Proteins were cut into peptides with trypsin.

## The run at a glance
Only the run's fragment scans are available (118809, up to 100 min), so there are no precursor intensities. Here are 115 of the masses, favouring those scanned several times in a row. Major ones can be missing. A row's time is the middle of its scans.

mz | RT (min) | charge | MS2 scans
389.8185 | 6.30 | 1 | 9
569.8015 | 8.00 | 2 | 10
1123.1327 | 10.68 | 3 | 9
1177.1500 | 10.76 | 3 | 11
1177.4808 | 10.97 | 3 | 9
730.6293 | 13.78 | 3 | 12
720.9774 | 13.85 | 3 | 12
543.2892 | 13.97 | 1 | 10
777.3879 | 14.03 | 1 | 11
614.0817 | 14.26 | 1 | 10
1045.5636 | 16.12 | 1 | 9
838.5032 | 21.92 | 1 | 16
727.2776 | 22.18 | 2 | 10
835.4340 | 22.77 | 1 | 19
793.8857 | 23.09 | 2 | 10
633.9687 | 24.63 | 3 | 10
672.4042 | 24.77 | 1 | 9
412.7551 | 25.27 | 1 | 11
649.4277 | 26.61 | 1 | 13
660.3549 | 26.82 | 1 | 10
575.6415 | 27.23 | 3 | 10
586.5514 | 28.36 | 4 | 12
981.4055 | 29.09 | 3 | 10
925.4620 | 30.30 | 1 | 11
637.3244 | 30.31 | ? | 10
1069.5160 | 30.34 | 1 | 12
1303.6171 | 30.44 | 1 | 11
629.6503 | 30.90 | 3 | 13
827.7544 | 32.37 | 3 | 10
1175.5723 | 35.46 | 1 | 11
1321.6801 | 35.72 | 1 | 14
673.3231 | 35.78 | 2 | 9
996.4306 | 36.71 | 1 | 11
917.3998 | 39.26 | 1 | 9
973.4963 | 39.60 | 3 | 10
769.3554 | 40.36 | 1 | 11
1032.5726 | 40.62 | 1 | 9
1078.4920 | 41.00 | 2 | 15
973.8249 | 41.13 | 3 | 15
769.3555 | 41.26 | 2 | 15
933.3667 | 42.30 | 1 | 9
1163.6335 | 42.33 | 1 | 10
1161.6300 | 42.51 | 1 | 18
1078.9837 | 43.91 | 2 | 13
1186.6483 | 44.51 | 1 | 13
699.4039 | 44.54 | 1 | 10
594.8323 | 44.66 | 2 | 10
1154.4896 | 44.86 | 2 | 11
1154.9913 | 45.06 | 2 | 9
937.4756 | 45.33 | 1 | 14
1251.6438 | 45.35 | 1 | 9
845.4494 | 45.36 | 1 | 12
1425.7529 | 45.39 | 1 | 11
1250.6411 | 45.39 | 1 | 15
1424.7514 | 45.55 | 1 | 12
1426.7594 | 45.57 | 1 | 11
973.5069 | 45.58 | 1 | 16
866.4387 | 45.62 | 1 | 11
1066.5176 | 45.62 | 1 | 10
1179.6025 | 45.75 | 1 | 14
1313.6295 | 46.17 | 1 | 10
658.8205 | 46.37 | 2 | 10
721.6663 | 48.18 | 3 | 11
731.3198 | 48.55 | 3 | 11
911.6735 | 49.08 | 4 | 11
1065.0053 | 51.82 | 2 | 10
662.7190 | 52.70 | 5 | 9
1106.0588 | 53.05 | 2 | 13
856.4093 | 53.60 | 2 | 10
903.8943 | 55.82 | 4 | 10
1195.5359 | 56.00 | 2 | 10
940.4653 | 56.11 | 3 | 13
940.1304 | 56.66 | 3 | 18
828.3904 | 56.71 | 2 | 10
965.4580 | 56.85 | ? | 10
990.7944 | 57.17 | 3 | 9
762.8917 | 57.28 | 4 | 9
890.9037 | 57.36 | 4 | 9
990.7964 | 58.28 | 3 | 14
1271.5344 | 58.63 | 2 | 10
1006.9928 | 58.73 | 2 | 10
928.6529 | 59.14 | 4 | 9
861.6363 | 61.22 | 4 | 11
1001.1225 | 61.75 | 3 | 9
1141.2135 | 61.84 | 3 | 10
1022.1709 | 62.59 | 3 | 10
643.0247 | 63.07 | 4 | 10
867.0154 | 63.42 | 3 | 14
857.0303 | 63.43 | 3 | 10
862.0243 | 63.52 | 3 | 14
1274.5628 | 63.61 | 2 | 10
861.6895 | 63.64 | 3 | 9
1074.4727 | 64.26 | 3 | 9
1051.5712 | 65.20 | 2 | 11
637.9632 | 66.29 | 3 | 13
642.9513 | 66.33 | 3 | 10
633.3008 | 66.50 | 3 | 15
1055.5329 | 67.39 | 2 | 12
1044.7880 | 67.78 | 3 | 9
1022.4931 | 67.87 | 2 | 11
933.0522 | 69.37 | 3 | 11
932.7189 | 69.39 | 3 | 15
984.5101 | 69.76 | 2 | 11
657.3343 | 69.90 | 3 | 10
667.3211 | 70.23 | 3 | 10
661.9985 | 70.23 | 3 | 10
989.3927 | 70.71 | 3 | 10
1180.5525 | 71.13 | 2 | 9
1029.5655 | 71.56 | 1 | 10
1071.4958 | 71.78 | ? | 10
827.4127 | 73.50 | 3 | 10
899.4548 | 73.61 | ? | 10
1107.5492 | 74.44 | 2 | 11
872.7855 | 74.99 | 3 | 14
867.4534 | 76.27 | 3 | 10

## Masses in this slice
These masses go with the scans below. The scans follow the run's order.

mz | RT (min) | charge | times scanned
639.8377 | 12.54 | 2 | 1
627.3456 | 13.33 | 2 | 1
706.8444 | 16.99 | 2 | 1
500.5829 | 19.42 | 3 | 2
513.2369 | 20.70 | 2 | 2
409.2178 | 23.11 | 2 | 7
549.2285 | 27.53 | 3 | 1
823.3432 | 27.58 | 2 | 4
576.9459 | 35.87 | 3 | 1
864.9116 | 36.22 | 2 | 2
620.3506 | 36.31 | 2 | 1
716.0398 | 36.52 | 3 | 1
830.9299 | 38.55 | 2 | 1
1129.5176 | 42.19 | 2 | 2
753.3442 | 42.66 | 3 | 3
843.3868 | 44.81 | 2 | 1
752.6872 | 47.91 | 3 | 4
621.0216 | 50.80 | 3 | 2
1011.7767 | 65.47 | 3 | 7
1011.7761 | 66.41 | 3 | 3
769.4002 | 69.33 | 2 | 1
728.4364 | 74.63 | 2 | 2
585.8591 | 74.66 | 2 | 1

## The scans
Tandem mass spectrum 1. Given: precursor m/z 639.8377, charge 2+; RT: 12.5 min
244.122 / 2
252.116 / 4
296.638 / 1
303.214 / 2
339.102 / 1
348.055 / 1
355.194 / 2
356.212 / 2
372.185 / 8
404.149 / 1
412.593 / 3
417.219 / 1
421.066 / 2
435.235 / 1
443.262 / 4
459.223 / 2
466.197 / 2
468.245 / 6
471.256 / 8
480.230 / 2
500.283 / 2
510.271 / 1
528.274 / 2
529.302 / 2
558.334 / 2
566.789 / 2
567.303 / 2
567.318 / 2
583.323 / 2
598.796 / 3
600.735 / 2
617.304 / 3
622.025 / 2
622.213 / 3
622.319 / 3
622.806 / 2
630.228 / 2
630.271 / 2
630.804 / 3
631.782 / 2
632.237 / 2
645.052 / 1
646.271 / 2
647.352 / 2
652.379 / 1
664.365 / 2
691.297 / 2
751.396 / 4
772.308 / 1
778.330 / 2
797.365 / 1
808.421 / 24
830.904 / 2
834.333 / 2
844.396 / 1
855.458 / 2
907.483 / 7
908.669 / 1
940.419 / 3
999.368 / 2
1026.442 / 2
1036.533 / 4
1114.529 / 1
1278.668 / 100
Peptide: GGKEVGSPVTGYK (99%)
Peaks accounted for: b4 372.185 | a5 443.262 | y4 468.245 | b5 471.256 | a6 500.283 | b6-H2O 510.271 | b6 528.274 | b12²⁺ 566.789 | y5 567.318 | y6 664.365 | y7 751.396 | y8 808.421 | y9 907.483 | y10 1036.533 | precursor 1278.668

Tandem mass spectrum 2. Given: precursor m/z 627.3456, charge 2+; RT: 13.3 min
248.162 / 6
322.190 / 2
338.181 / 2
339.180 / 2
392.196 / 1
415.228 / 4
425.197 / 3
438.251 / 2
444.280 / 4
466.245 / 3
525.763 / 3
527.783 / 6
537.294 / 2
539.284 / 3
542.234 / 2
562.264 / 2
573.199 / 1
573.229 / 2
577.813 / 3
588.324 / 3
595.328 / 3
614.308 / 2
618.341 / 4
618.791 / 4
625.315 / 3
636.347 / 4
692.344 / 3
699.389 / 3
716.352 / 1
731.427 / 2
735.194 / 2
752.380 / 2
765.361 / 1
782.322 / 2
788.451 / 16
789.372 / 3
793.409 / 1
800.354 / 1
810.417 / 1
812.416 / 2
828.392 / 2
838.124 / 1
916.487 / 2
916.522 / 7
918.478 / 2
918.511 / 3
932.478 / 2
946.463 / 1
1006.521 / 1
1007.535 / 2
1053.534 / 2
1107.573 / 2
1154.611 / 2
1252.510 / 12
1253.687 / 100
Peptide: VTHQGLSSPVTK (99%)
Peaks accounted for: y2 248.162 | b3 338.181 | y4 444.280 | b4 466.245 | y11²⁺ 577.813 | y6 618.341 | b6 636.347 | y7 731.427 | y8 788.451 | b8 810.417 | y9 916.522 | b10 1006.521 | b11 1107.573 | y11 1154.611 | precursor 1253.687

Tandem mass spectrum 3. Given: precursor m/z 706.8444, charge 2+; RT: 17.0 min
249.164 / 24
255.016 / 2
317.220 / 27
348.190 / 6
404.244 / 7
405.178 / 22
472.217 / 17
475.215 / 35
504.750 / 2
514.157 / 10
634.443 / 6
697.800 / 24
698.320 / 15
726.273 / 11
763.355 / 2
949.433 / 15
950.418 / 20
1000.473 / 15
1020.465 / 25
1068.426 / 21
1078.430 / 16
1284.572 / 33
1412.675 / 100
Peptide: KTYADMAGEEVAK (90%)
Peaks accounted for: y3 317.220 | y9²⁺ 475.215 | precursor-NH3²⁺ 698.320 | b7-H2O 763.355 | y9 949.433 | y10 1020.465 | b10-H2O 1078.430 | y12 1284.572 | precursor 1412.675

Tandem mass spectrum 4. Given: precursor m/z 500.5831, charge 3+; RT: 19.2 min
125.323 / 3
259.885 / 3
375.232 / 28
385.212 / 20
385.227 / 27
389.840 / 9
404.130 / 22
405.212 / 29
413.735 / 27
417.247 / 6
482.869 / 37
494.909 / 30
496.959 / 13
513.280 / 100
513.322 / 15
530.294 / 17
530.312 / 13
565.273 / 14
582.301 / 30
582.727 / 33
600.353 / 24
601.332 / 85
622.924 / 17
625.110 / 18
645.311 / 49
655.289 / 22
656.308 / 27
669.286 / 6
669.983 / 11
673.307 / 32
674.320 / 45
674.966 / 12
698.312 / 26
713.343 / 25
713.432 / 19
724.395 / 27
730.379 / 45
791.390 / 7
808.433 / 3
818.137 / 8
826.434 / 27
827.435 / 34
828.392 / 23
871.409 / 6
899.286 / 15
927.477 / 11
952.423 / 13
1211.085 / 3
Peptide: RLDQC[+57.0215]PESPLQ[+0.9840]R (95%)
Peaks accounted for: b3 385.212 | y7-H2O²⁺ 405.212 | y3 417.247 | precursor-NH3³⁺ 494.909 | b4 513.280 | y5 601.332 | b5-H2O 655.289 | b5 673.307 | y6-NH3 713.343 | y6 730.379 | y7 827.435

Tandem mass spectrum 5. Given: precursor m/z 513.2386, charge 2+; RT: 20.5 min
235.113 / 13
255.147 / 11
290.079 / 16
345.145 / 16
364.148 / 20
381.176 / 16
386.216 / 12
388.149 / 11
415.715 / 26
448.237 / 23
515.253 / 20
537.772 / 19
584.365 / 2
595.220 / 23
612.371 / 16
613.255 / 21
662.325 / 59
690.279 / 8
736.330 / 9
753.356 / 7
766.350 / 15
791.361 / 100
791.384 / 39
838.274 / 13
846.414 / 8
Peptide: AYEFEPGGR (99%)
Peaks accounted for: b3 364.148 | y4 386.216 | y5 515.253 | y6 662.325 | y7 791.361

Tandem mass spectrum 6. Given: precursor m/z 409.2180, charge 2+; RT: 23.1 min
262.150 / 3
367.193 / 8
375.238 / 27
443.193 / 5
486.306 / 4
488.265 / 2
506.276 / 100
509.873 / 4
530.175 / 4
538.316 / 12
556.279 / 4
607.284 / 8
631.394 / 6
Peptide: DVPMLSR (90%)
Peaks accounted for: y2 262.150 | y3 375.238 | b4 443.193 | y4-H2O 488.265 | y4 506.276 | b5 556.279

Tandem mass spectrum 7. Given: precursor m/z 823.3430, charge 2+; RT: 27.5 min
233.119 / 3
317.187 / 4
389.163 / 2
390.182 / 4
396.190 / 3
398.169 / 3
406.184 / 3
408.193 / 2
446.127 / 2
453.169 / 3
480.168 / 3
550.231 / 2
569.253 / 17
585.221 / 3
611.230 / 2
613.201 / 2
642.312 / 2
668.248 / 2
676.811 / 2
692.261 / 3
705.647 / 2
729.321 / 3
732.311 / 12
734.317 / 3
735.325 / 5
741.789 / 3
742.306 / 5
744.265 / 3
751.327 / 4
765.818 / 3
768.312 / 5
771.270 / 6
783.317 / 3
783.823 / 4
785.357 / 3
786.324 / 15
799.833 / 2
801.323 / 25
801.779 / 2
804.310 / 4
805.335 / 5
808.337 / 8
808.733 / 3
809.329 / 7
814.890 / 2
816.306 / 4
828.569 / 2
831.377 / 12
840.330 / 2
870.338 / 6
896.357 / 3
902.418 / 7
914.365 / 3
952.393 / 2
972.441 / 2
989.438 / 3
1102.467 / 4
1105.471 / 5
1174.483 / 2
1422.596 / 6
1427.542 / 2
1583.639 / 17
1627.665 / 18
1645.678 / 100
Peptide: SLTSEDSAVYYC[+57.0215]AR plus an aluminium ion in place of three protons (+23.958 Da), site not determined (40%)
Peaks accounted for: y3-NH3 389.163 | y3 406.184 | y4 569.253 | y5 732.311 | b7 744.265 | y6 831.377 | b9-H2O 896.357 | y7 902.418 | b9 914.365 | y8 989.438 | y12-H2O 1427.542 | precursor 1645.678

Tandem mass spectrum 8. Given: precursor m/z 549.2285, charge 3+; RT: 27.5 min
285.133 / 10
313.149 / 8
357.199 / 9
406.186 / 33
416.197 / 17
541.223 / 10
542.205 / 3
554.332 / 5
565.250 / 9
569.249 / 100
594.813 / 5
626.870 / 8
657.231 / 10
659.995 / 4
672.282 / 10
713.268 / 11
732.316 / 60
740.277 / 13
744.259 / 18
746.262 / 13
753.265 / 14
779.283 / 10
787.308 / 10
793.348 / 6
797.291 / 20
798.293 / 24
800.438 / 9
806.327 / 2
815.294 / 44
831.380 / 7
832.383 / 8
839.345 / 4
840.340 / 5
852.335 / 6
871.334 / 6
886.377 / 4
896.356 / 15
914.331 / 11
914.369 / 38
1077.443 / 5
Peptide: SLTSEDSAVYYC[+57.0215]AR with an aluminium ion in place of three protons (+23.958 Da) (unlocalised) (90%)
Peaks accounted for: y4²⁺ 285.133 | y3 406.186 | y6²⁺ 416.197 | b5 542.205 | y4 569.249 | b6 657.231 | y5 732.316 | b7 744.259 | a8 787.308 | b8-H2O 797.291 | b8 815.294 | y6 831.380 | a9 886.377 | b9-H2O 896.356 | b9 914.369 | b10 1077.443

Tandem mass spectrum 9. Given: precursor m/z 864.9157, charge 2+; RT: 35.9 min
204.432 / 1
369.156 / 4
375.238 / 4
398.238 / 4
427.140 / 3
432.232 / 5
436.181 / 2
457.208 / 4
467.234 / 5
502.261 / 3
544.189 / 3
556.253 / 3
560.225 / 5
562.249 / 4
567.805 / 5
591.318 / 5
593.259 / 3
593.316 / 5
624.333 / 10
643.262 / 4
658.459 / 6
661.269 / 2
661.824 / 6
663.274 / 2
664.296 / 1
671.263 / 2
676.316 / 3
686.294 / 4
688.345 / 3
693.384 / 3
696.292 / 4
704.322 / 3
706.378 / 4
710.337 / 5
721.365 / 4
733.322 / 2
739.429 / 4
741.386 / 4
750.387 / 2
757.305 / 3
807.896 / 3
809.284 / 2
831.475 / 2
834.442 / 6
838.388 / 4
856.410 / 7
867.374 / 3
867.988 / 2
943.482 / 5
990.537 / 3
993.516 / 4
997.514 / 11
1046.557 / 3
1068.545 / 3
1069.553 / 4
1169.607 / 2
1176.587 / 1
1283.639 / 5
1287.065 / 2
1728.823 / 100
Peptide: DDSKNTAYLQMN[+0.9840]SLK (65%); else DDSKNTAYLQ[+0.9840]MNSLK (30%)
Fragments explained for the first candidate: b5 560.225 | b6-H2O 643.262 | b6 661.269 | y6-NH3 704.322 | y12²⁺ 706.378 | y6 721.365 | y13-NH3²⁺ 741.386 | y7 834.442 | precursor-NH3²⁺ 856.410 | y8 997.514 | y9 1068.545 | y9 13C 1069.553 | y10 1169.607 | y11 1283.639 | precursor 1728.823

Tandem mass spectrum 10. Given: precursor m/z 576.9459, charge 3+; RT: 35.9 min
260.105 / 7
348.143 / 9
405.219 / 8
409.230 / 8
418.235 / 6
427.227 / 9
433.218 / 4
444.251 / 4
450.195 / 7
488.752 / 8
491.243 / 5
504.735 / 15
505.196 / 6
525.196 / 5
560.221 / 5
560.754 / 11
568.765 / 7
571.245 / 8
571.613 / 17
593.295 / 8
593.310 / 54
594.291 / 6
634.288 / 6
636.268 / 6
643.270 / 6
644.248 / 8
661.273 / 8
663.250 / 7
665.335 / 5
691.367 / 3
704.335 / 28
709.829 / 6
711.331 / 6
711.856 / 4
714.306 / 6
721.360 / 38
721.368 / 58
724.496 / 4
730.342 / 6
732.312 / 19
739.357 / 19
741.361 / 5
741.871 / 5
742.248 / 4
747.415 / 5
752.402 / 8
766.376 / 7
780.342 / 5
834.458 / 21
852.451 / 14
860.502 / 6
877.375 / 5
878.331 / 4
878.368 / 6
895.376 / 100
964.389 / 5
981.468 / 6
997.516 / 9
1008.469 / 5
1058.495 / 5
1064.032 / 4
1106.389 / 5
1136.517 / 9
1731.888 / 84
Peptide: DDSKNTAYLQMN[+0.9840]SLK (80%)
Peaks accounted for: y4-H2O 444.251 | internal-NTAY 450.195 | b9²⁺ 504.735 | b5 560.221 | b10²⁺ 568.765 | y5 593.295 | b11²⁺ 634.288 | b6-H2O 643.270 | b6-NH3 644.248 | b6 661.273 | y6-NH3 704.335 | b7-H2O 714.306 | y6 721.360 | b7 732.312 | y13-NH3²⁺ 741.361 | b8-H2O 877.375 | b8-NH3 878.368 | b8 895.376 | y8 997.516 | b9 1008.469 | b10 1136.517

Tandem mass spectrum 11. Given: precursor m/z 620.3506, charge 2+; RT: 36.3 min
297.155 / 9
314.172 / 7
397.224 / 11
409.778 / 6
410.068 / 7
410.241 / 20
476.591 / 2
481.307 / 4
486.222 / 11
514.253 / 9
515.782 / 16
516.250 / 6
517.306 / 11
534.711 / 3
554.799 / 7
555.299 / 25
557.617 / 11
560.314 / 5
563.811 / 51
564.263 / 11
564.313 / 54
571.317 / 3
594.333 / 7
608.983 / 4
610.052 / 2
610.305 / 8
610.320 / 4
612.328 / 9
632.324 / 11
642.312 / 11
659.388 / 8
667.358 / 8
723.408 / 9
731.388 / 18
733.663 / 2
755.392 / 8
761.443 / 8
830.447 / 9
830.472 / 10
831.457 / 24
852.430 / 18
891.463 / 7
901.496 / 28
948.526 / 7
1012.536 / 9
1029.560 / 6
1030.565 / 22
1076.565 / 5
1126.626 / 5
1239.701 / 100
Peptide: LPQAVVDEIQK (99%)
Peaks accounted for: internal-PQA 297.155 | internal-VVD 314.172 | b4 410.241 | internal-DEIQ 486.222 | y4 517.306 | y10-H2O²⁺ 554.799 | y10-NH3²⁺ 555.299 | y10²⁺ 563.811 | y10²⁺ 13C 564.313 | internal-PQAVVD 610.320 | y5 632.324 | b7 723.408 | y6 731.388 | y7 830.472 | b8 852.430 | y8 901.496 | y9-NH3 1012.536 | y9 1029.560 | b10-NH3 1076.565 | y10 1126.626 | precursor 1239.701

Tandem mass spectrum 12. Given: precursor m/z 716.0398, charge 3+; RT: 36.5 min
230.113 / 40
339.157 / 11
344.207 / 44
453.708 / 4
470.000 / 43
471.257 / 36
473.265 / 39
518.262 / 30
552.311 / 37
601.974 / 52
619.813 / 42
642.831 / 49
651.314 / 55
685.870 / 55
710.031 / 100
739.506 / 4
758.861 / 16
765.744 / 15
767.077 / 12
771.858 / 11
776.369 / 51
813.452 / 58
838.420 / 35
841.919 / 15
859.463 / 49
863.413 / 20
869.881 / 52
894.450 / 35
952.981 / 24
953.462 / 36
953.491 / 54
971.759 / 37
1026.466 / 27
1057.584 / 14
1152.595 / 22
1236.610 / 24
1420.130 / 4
Peptide: LQTQPVDKPIYSGVVDC[+57.0215]AR (90%)
Peaks accounted for: b4 471.257 | internal-PIYSG 518.262 | b10-NH3²⁺ 552.311 | y16³⁺ 601.974 | b12²⁺ 685.870 | precursor-H2O³⁺ 710.031 | y7 776.369 | b15²⁺ 813.452 | y15²⁺ 838.420 | y8 863.413 | y17²⁺ 952.981 | y17²⁺ 13C 953.491 | y9 1026.466 | y11 1236.610

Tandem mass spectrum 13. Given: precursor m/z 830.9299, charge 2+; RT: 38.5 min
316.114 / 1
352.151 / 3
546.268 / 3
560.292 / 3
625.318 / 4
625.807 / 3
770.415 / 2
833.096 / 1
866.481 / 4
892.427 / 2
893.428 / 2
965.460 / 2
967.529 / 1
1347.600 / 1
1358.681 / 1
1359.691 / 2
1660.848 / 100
Peptide: ALLDEARPTMPYQR (90%)
Peaks accounted for: y4-NH3 546.268 | y9²⁺ 560.292 | b8 866.481 | y7 892.427 | y7 13C 893.428 | b9 967.529 | b12 1358.681 | b12 13C 1359.691 | precursor 1660.848

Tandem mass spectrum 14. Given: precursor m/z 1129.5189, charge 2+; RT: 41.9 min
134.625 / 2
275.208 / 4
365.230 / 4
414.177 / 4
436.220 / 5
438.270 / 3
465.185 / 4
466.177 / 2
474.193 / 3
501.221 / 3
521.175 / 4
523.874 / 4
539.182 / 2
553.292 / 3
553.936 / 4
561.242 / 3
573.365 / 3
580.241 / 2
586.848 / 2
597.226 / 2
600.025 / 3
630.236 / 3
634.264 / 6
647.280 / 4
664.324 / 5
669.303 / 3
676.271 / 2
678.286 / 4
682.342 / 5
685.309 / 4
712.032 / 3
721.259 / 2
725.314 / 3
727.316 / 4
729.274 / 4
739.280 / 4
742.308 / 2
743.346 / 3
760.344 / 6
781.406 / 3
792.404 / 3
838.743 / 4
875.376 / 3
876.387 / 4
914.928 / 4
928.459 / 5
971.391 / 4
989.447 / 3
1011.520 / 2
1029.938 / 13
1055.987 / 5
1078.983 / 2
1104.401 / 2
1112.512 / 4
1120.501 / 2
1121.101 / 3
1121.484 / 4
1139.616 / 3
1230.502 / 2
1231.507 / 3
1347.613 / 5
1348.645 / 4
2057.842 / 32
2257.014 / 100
Peptide: TSQNSELN[+0.9840]NMQDLVEDYKK at M+1 (50%); else TSQNSELN[+0.9840]NMQ[+0.9840]DLVEDYKK (10%); else TSQNSELN[+0.9840]N[+0.9840]MQDLVEDYKK (10%); else TSQNSELNN[+0.9840]MQDLVEDYKK at M+1 (10%)
Fragments explained for the first candidate: y2 275.208 | y3 438.270 | y4 553.292 | b6-NH3 630.236 | y5-H2O 664.324 | y5 682.342 | b7 760.344 | y6 781.406 | b8 875.376 | b8 13C 876.387 | b9-H2O 971.391 | precursor-NH3²⁺ 1120.501 | b11-H2O 1230.502 | b11-NH3 1231.507 | precursor 2257.014

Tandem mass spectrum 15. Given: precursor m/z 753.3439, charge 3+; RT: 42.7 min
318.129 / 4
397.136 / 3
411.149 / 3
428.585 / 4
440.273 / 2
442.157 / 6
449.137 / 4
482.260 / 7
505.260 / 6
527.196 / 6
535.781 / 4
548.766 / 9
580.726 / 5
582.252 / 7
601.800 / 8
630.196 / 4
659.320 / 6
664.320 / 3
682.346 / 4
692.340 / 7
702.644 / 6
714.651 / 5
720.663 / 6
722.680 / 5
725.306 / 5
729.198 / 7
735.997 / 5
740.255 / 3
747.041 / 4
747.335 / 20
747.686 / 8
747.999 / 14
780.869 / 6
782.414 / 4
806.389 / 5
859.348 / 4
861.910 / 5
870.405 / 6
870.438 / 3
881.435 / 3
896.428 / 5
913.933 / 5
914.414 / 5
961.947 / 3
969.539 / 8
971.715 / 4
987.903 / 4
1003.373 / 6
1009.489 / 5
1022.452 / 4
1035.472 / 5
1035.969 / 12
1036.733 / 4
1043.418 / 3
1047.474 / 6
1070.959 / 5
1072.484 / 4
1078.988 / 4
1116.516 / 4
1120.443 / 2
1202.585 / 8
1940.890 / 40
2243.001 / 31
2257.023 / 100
Peptide: TSQ[+0.9840]NSELN[+0.9840]NMQDLVEDYKK (25%); else TSQ[+0.9840]NSELNN[+0.9840]MQDLVEDYKK (25%); else TSQ[+0.9840]NSELNNMQ[+0.9840]DLVEDYKK (15%); else TSQNSELN[+0.9840]N[+0.9840]MQDLVEDYKK (5%)
Fragments explained for the first candidate: b3 318.129 | y8²⁺ 505.260 | y5-H2O 664.320 | y5 682.346 | precursor-H2O³⁺ 747.335 | b8-NH3 859.348 | y14-NH3²⁺ 861.910 | y14²⁺ 870.405 | y15²⁺ 913.933 | y16-H2O²⁺ 961.947 | y17²⁺ 1035.472 | y18²⁺ 1078.988 | y16 1940.890

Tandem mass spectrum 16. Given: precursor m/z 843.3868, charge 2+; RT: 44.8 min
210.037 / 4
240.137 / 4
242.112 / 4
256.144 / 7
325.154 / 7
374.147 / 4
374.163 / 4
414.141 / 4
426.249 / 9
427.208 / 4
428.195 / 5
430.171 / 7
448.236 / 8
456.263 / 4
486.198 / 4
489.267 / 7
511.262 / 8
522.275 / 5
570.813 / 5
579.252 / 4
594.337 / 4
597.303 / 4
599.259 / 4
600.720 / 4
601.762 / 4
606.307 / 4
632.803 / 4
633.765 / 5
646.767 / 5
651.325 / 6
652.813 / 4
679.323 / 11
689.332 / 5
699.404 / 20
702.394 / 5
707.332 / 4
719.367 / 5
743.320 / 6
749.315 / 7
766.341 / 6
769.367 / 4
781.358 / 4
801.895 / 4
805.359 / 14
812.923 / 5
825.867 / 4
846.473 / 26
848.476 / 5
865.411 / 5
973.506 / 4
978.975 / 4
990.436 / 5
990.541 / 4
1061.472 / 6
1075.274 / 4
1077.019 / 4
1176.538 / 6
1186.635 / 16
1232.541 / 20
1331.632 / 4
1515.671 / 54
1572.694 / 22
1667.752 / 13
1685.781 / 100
Peptide: LGPWGNAGGAGGAGDSWR (90%)
Peaks accounted for: y3 448.236 | b5 511.262 | y13-H2O²⁺ 579.252 | b7-NH3 679.323 | y8 805.359 | y11 990.436 | y12 1061.472 | y14 1232.541 | y16 1515.671 | y17 1572.694 | precursor 1685.781

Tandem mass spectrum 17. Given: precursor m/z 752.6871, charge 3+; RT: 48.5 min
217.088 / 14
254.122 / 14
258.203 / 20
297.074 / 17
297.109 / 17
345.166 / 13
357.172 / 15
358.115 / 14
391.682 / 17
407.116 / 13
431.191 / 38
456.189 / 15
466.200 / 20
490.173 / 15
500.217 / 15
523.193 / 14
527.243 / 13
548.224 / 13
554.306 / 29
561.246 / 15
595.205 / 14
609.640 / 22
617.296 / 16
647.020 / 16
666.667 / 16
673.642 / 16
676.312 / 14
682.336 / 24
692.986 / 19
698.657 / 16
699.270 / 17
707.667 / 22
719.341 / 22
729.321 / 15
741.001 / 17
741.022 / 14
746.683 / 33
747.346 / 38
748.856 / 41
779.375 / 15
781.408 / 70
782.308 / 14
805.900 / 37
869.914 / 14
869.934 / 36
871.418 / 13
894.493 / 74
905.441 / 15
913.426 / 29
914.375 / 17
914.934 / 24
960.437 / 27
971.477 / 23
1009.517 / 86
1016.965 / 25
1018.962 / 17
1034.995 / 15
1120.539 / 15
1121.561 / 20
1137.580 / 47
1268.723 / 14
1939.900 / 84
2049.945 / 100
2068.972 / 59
Peptide: TSQNSELNNMQDLVEDYKK (99%)
Peaks accounted for: b4 431.191 | b5-H2O 500.217 | y5 682.336 | precursor-H2O³⁺ 746.683 | y12²⁺ 748.856 | y6 781.408 | y14²⁺ 869.914 | y7 894.493 | y15²⁺ 913.426 | y8 1009.517 | y9-NH3 1120.539 | y9 1137.580 | y16 1939.900 | y17-H2O 2049.945

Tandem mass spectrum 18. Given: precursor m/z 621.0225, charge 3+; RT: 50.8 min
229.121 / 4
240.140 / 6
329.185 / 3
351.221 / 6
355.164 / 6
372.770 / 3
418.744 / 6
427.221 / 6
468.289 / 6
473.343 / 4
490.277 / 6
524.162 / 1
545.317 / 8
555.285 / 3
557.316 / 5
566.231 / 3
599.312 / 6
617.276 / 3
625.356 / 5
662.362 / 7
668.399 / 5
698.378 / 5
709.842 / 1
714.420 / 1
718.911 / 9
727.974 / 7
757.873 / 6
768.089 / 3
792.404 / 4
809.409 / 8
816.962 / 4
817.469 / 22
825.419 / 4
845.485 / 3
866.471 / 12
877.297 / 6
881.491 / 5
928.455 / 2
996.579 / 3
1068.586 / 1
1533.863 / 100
Peptide: VEVPLSEKLPAVTEPPR (99%)
Peaks accounted for: b2 229.121 | internal-PLSE 427.221 | y9²⁺ 490.277 | y10-H2O²⁺ 545.317 | y5 599.312 | b6 625.356 | y12²⁺ 662.362 | internal-PLSEKL 668.399 | y6 698.378 | y13²⁺ 718.911 | y15²⁺ 816.962 | y8 866.471 | y16²⁺ 881.491 | y14 1533.863

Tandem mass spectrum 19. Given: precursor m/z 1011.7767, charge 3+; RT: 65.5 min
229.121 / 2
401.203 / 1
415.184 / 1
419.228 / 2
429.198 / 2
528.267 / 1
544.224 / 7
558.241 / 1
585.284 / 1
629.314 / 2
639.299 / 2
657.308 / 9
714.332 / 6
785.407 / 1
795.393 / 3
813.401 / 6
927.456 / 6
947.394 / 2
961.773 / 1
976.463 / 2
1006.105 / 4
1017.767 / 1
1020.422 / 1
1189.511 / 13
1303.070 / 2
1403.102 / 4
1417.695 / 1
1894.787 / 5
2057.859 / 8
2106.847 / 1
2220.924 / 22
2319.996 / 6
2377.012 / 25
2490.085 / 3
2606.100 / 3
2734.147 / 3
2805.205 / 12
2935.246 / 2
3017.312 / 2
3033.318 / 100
Peptide: DLAELQEEHAEEEEQDVEPDTKMYR (55%)
Peaks accounted for: b2 229.121 | a4 401.203 | b4 429.198 | y6-H2O 795.393 | y6 813.401 | precursor-NH3³⁺ 1006.105 | y21²⁺ 1303.070 | y23²⁺ 1403.102 | b18-NH3 2106.847 | b19 2220.924 | y22 2734.147 | y23 2805.205 | precursor 3033.318

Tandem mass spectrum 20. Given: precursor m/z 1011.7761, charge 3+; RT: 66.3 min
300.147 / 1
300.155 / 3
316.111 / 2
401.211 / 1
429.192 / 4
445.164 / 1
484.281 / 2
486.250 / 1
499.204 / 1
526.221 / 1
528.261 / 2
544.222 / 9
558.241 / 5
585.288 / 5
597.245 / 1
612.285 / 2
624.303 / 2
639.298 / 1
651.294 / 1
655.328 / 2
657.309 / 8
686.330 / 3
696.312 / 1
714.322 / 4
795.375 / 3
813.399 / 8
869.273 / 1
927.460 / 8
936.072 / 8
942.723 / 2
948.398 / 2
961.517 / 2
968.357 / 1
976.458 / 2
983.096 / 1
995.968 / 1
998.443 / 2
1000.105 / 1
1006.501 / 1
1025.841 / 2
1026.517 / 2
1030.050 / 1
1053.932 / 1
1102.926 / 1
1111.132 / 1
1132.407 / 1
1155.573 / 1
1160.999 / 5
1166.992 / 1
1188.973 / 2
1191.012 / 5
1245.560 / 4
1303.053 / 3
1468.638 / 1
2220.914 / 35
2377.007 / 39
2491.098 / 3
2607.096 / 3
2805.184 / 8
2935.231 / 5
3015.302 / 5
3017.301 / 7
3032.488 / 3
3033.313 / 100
Peptide: no confident match

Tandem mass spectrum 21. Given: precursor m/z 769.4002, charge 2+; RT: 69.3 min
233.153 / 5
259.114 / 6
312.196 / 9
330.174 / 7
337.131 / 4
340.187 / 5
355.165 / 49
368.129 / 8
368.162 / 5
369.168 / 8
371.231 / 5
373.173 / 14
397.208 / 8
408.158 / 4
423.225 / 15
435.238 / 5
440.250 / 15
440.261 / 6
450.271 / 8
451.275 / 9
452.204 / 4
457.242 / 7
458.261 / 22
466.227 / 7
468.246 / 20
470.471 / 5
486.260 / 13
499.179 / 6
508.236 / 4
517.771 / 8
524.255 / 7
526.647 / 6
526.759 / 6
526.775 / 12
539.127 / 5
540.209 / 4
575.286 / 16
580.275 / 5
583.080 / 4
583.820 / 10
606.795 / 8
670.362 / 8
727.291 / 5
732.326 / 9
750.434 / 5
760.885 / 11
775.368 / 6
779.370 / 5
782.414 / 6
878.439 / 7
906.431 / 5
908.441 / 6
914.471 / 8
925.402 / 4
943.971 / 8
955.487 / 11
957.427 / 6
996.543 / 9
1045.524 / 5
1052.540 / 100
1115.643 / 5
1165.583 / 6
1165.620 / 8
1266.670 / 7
Peptide: DGVTLPGIDGYFGVK (90%)
Peaks accounted for: b4-H2O 355.165 | internal-GYF 368.162 | internal-GVTL 371.231 | b4 373.173 | y4 450.271 | a5 458.261 | b5-H2O 468.246 | b5 486.260 | y10-H2O²⁺ 517.771 | y10²⁺ 526.775 | y6 670.362 | precursor-NH3²⁺ 760.885 | y9 955.487 | y10 1052.540 | y11 1165.620 | y12 1266.670

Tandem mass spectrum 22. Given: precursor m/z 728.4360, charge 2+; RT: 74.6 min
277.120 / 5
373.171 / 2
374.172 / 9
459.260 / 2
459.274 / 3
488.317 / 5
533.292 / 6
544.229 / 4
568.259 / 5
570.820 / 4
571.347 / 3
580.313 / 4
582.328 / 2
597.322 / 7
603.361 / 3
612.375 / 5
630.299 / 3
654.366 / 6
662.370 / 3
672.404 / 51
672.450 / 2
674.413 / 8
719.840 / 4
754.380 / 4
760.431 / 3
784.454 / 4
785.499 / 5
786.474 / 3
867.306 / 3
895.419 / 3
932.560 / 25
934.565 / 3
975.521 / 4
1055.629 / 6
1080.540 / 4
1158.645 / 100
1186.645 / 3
Peptide: ALIPEFLPSTVLR (90%)
Peaks accounted for: internal-EF 277.120 | internal-PEF 374.172 | y4 488.317 | y10-H2O²⁺ 570.820 | y6 672.404 | b7 784.454 | y7 785.499 | y8 932.560 | y10 1158.645

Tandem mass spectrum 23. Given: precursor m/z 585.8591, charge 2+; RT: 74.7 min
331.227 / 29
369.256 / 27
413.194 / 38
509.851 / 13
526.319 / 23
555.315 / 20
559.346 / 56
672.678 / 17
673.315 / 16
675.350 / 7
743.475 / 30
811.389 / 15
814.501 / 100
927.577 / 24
Peptide: ATALAALVEALK (90%)
Peaks accounted for: y5 559.346 | y7 743.475 | y8 814.501 | y9 927.577

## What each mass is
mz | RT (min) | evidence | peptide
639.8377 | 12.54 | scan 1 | GGKEVGSPVTGYK
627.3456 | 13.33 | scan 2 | VTHQGLSSPVTK
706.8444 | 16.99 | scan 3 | KTYADMAGEEVAK
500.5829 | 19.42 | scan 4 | RLDQC[+57.0215]PESPLQ[+0.9840]R
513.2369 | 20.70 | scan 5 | AYEFEPGGR
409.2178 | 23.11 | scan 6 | DVPMLSR
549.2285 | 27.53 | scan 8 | SLTSEDSAVYYC[+57.0215]AR and an aluminium ion in place of three protons (+23.958 Da), position not fixed by the fragments
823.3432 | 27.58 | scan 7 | SLTSEDSAVYYC[+57.0215]AR plus an aluminium ion in place of three protons (+23.958 Da), site not determined (only a guess)
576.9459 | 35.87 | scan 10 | DDSKNTAYLQMN[+0.9840]SLK (uncertain)
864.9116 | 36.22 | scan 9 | DDSKNTAYLQMN[+0.9840]SLK (site uncertain)
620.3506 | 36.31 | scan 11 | LPQAVVDEIQK
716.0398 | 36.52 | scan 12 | LQTQPVDKPIYSGVVDC[+57.0215]AR
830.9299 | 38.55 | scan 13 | ALLDEARPTMPYQR
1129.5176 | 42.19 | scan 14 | TSQNSELN[+0.9840]NMQDLVEDYKK at M+1 (only a guess)
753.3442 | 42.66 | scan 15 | TSQ[+0.9840]NSELN[+0.9840]NMQDLVEDYKK (only a guess)
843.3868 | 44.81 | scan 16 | LGPWGNAGGAGGAGDSWR
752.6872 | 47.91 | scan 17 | TSQNSELNNMQDLVEDYKK
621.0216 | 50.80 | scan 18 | VEVPLSEKLPAVTEPPR
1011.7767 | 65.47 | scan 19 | DLAELQEEHAEEEEQDVEPDTKMYR (uncertain)
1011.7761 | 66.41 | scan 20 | no label
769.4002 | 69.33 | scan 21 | DGVTLPGIDGYFGVK
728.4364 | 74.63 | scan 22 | ALIPEFLPSTVLR
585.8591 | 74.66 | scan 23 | ATALAALVEALK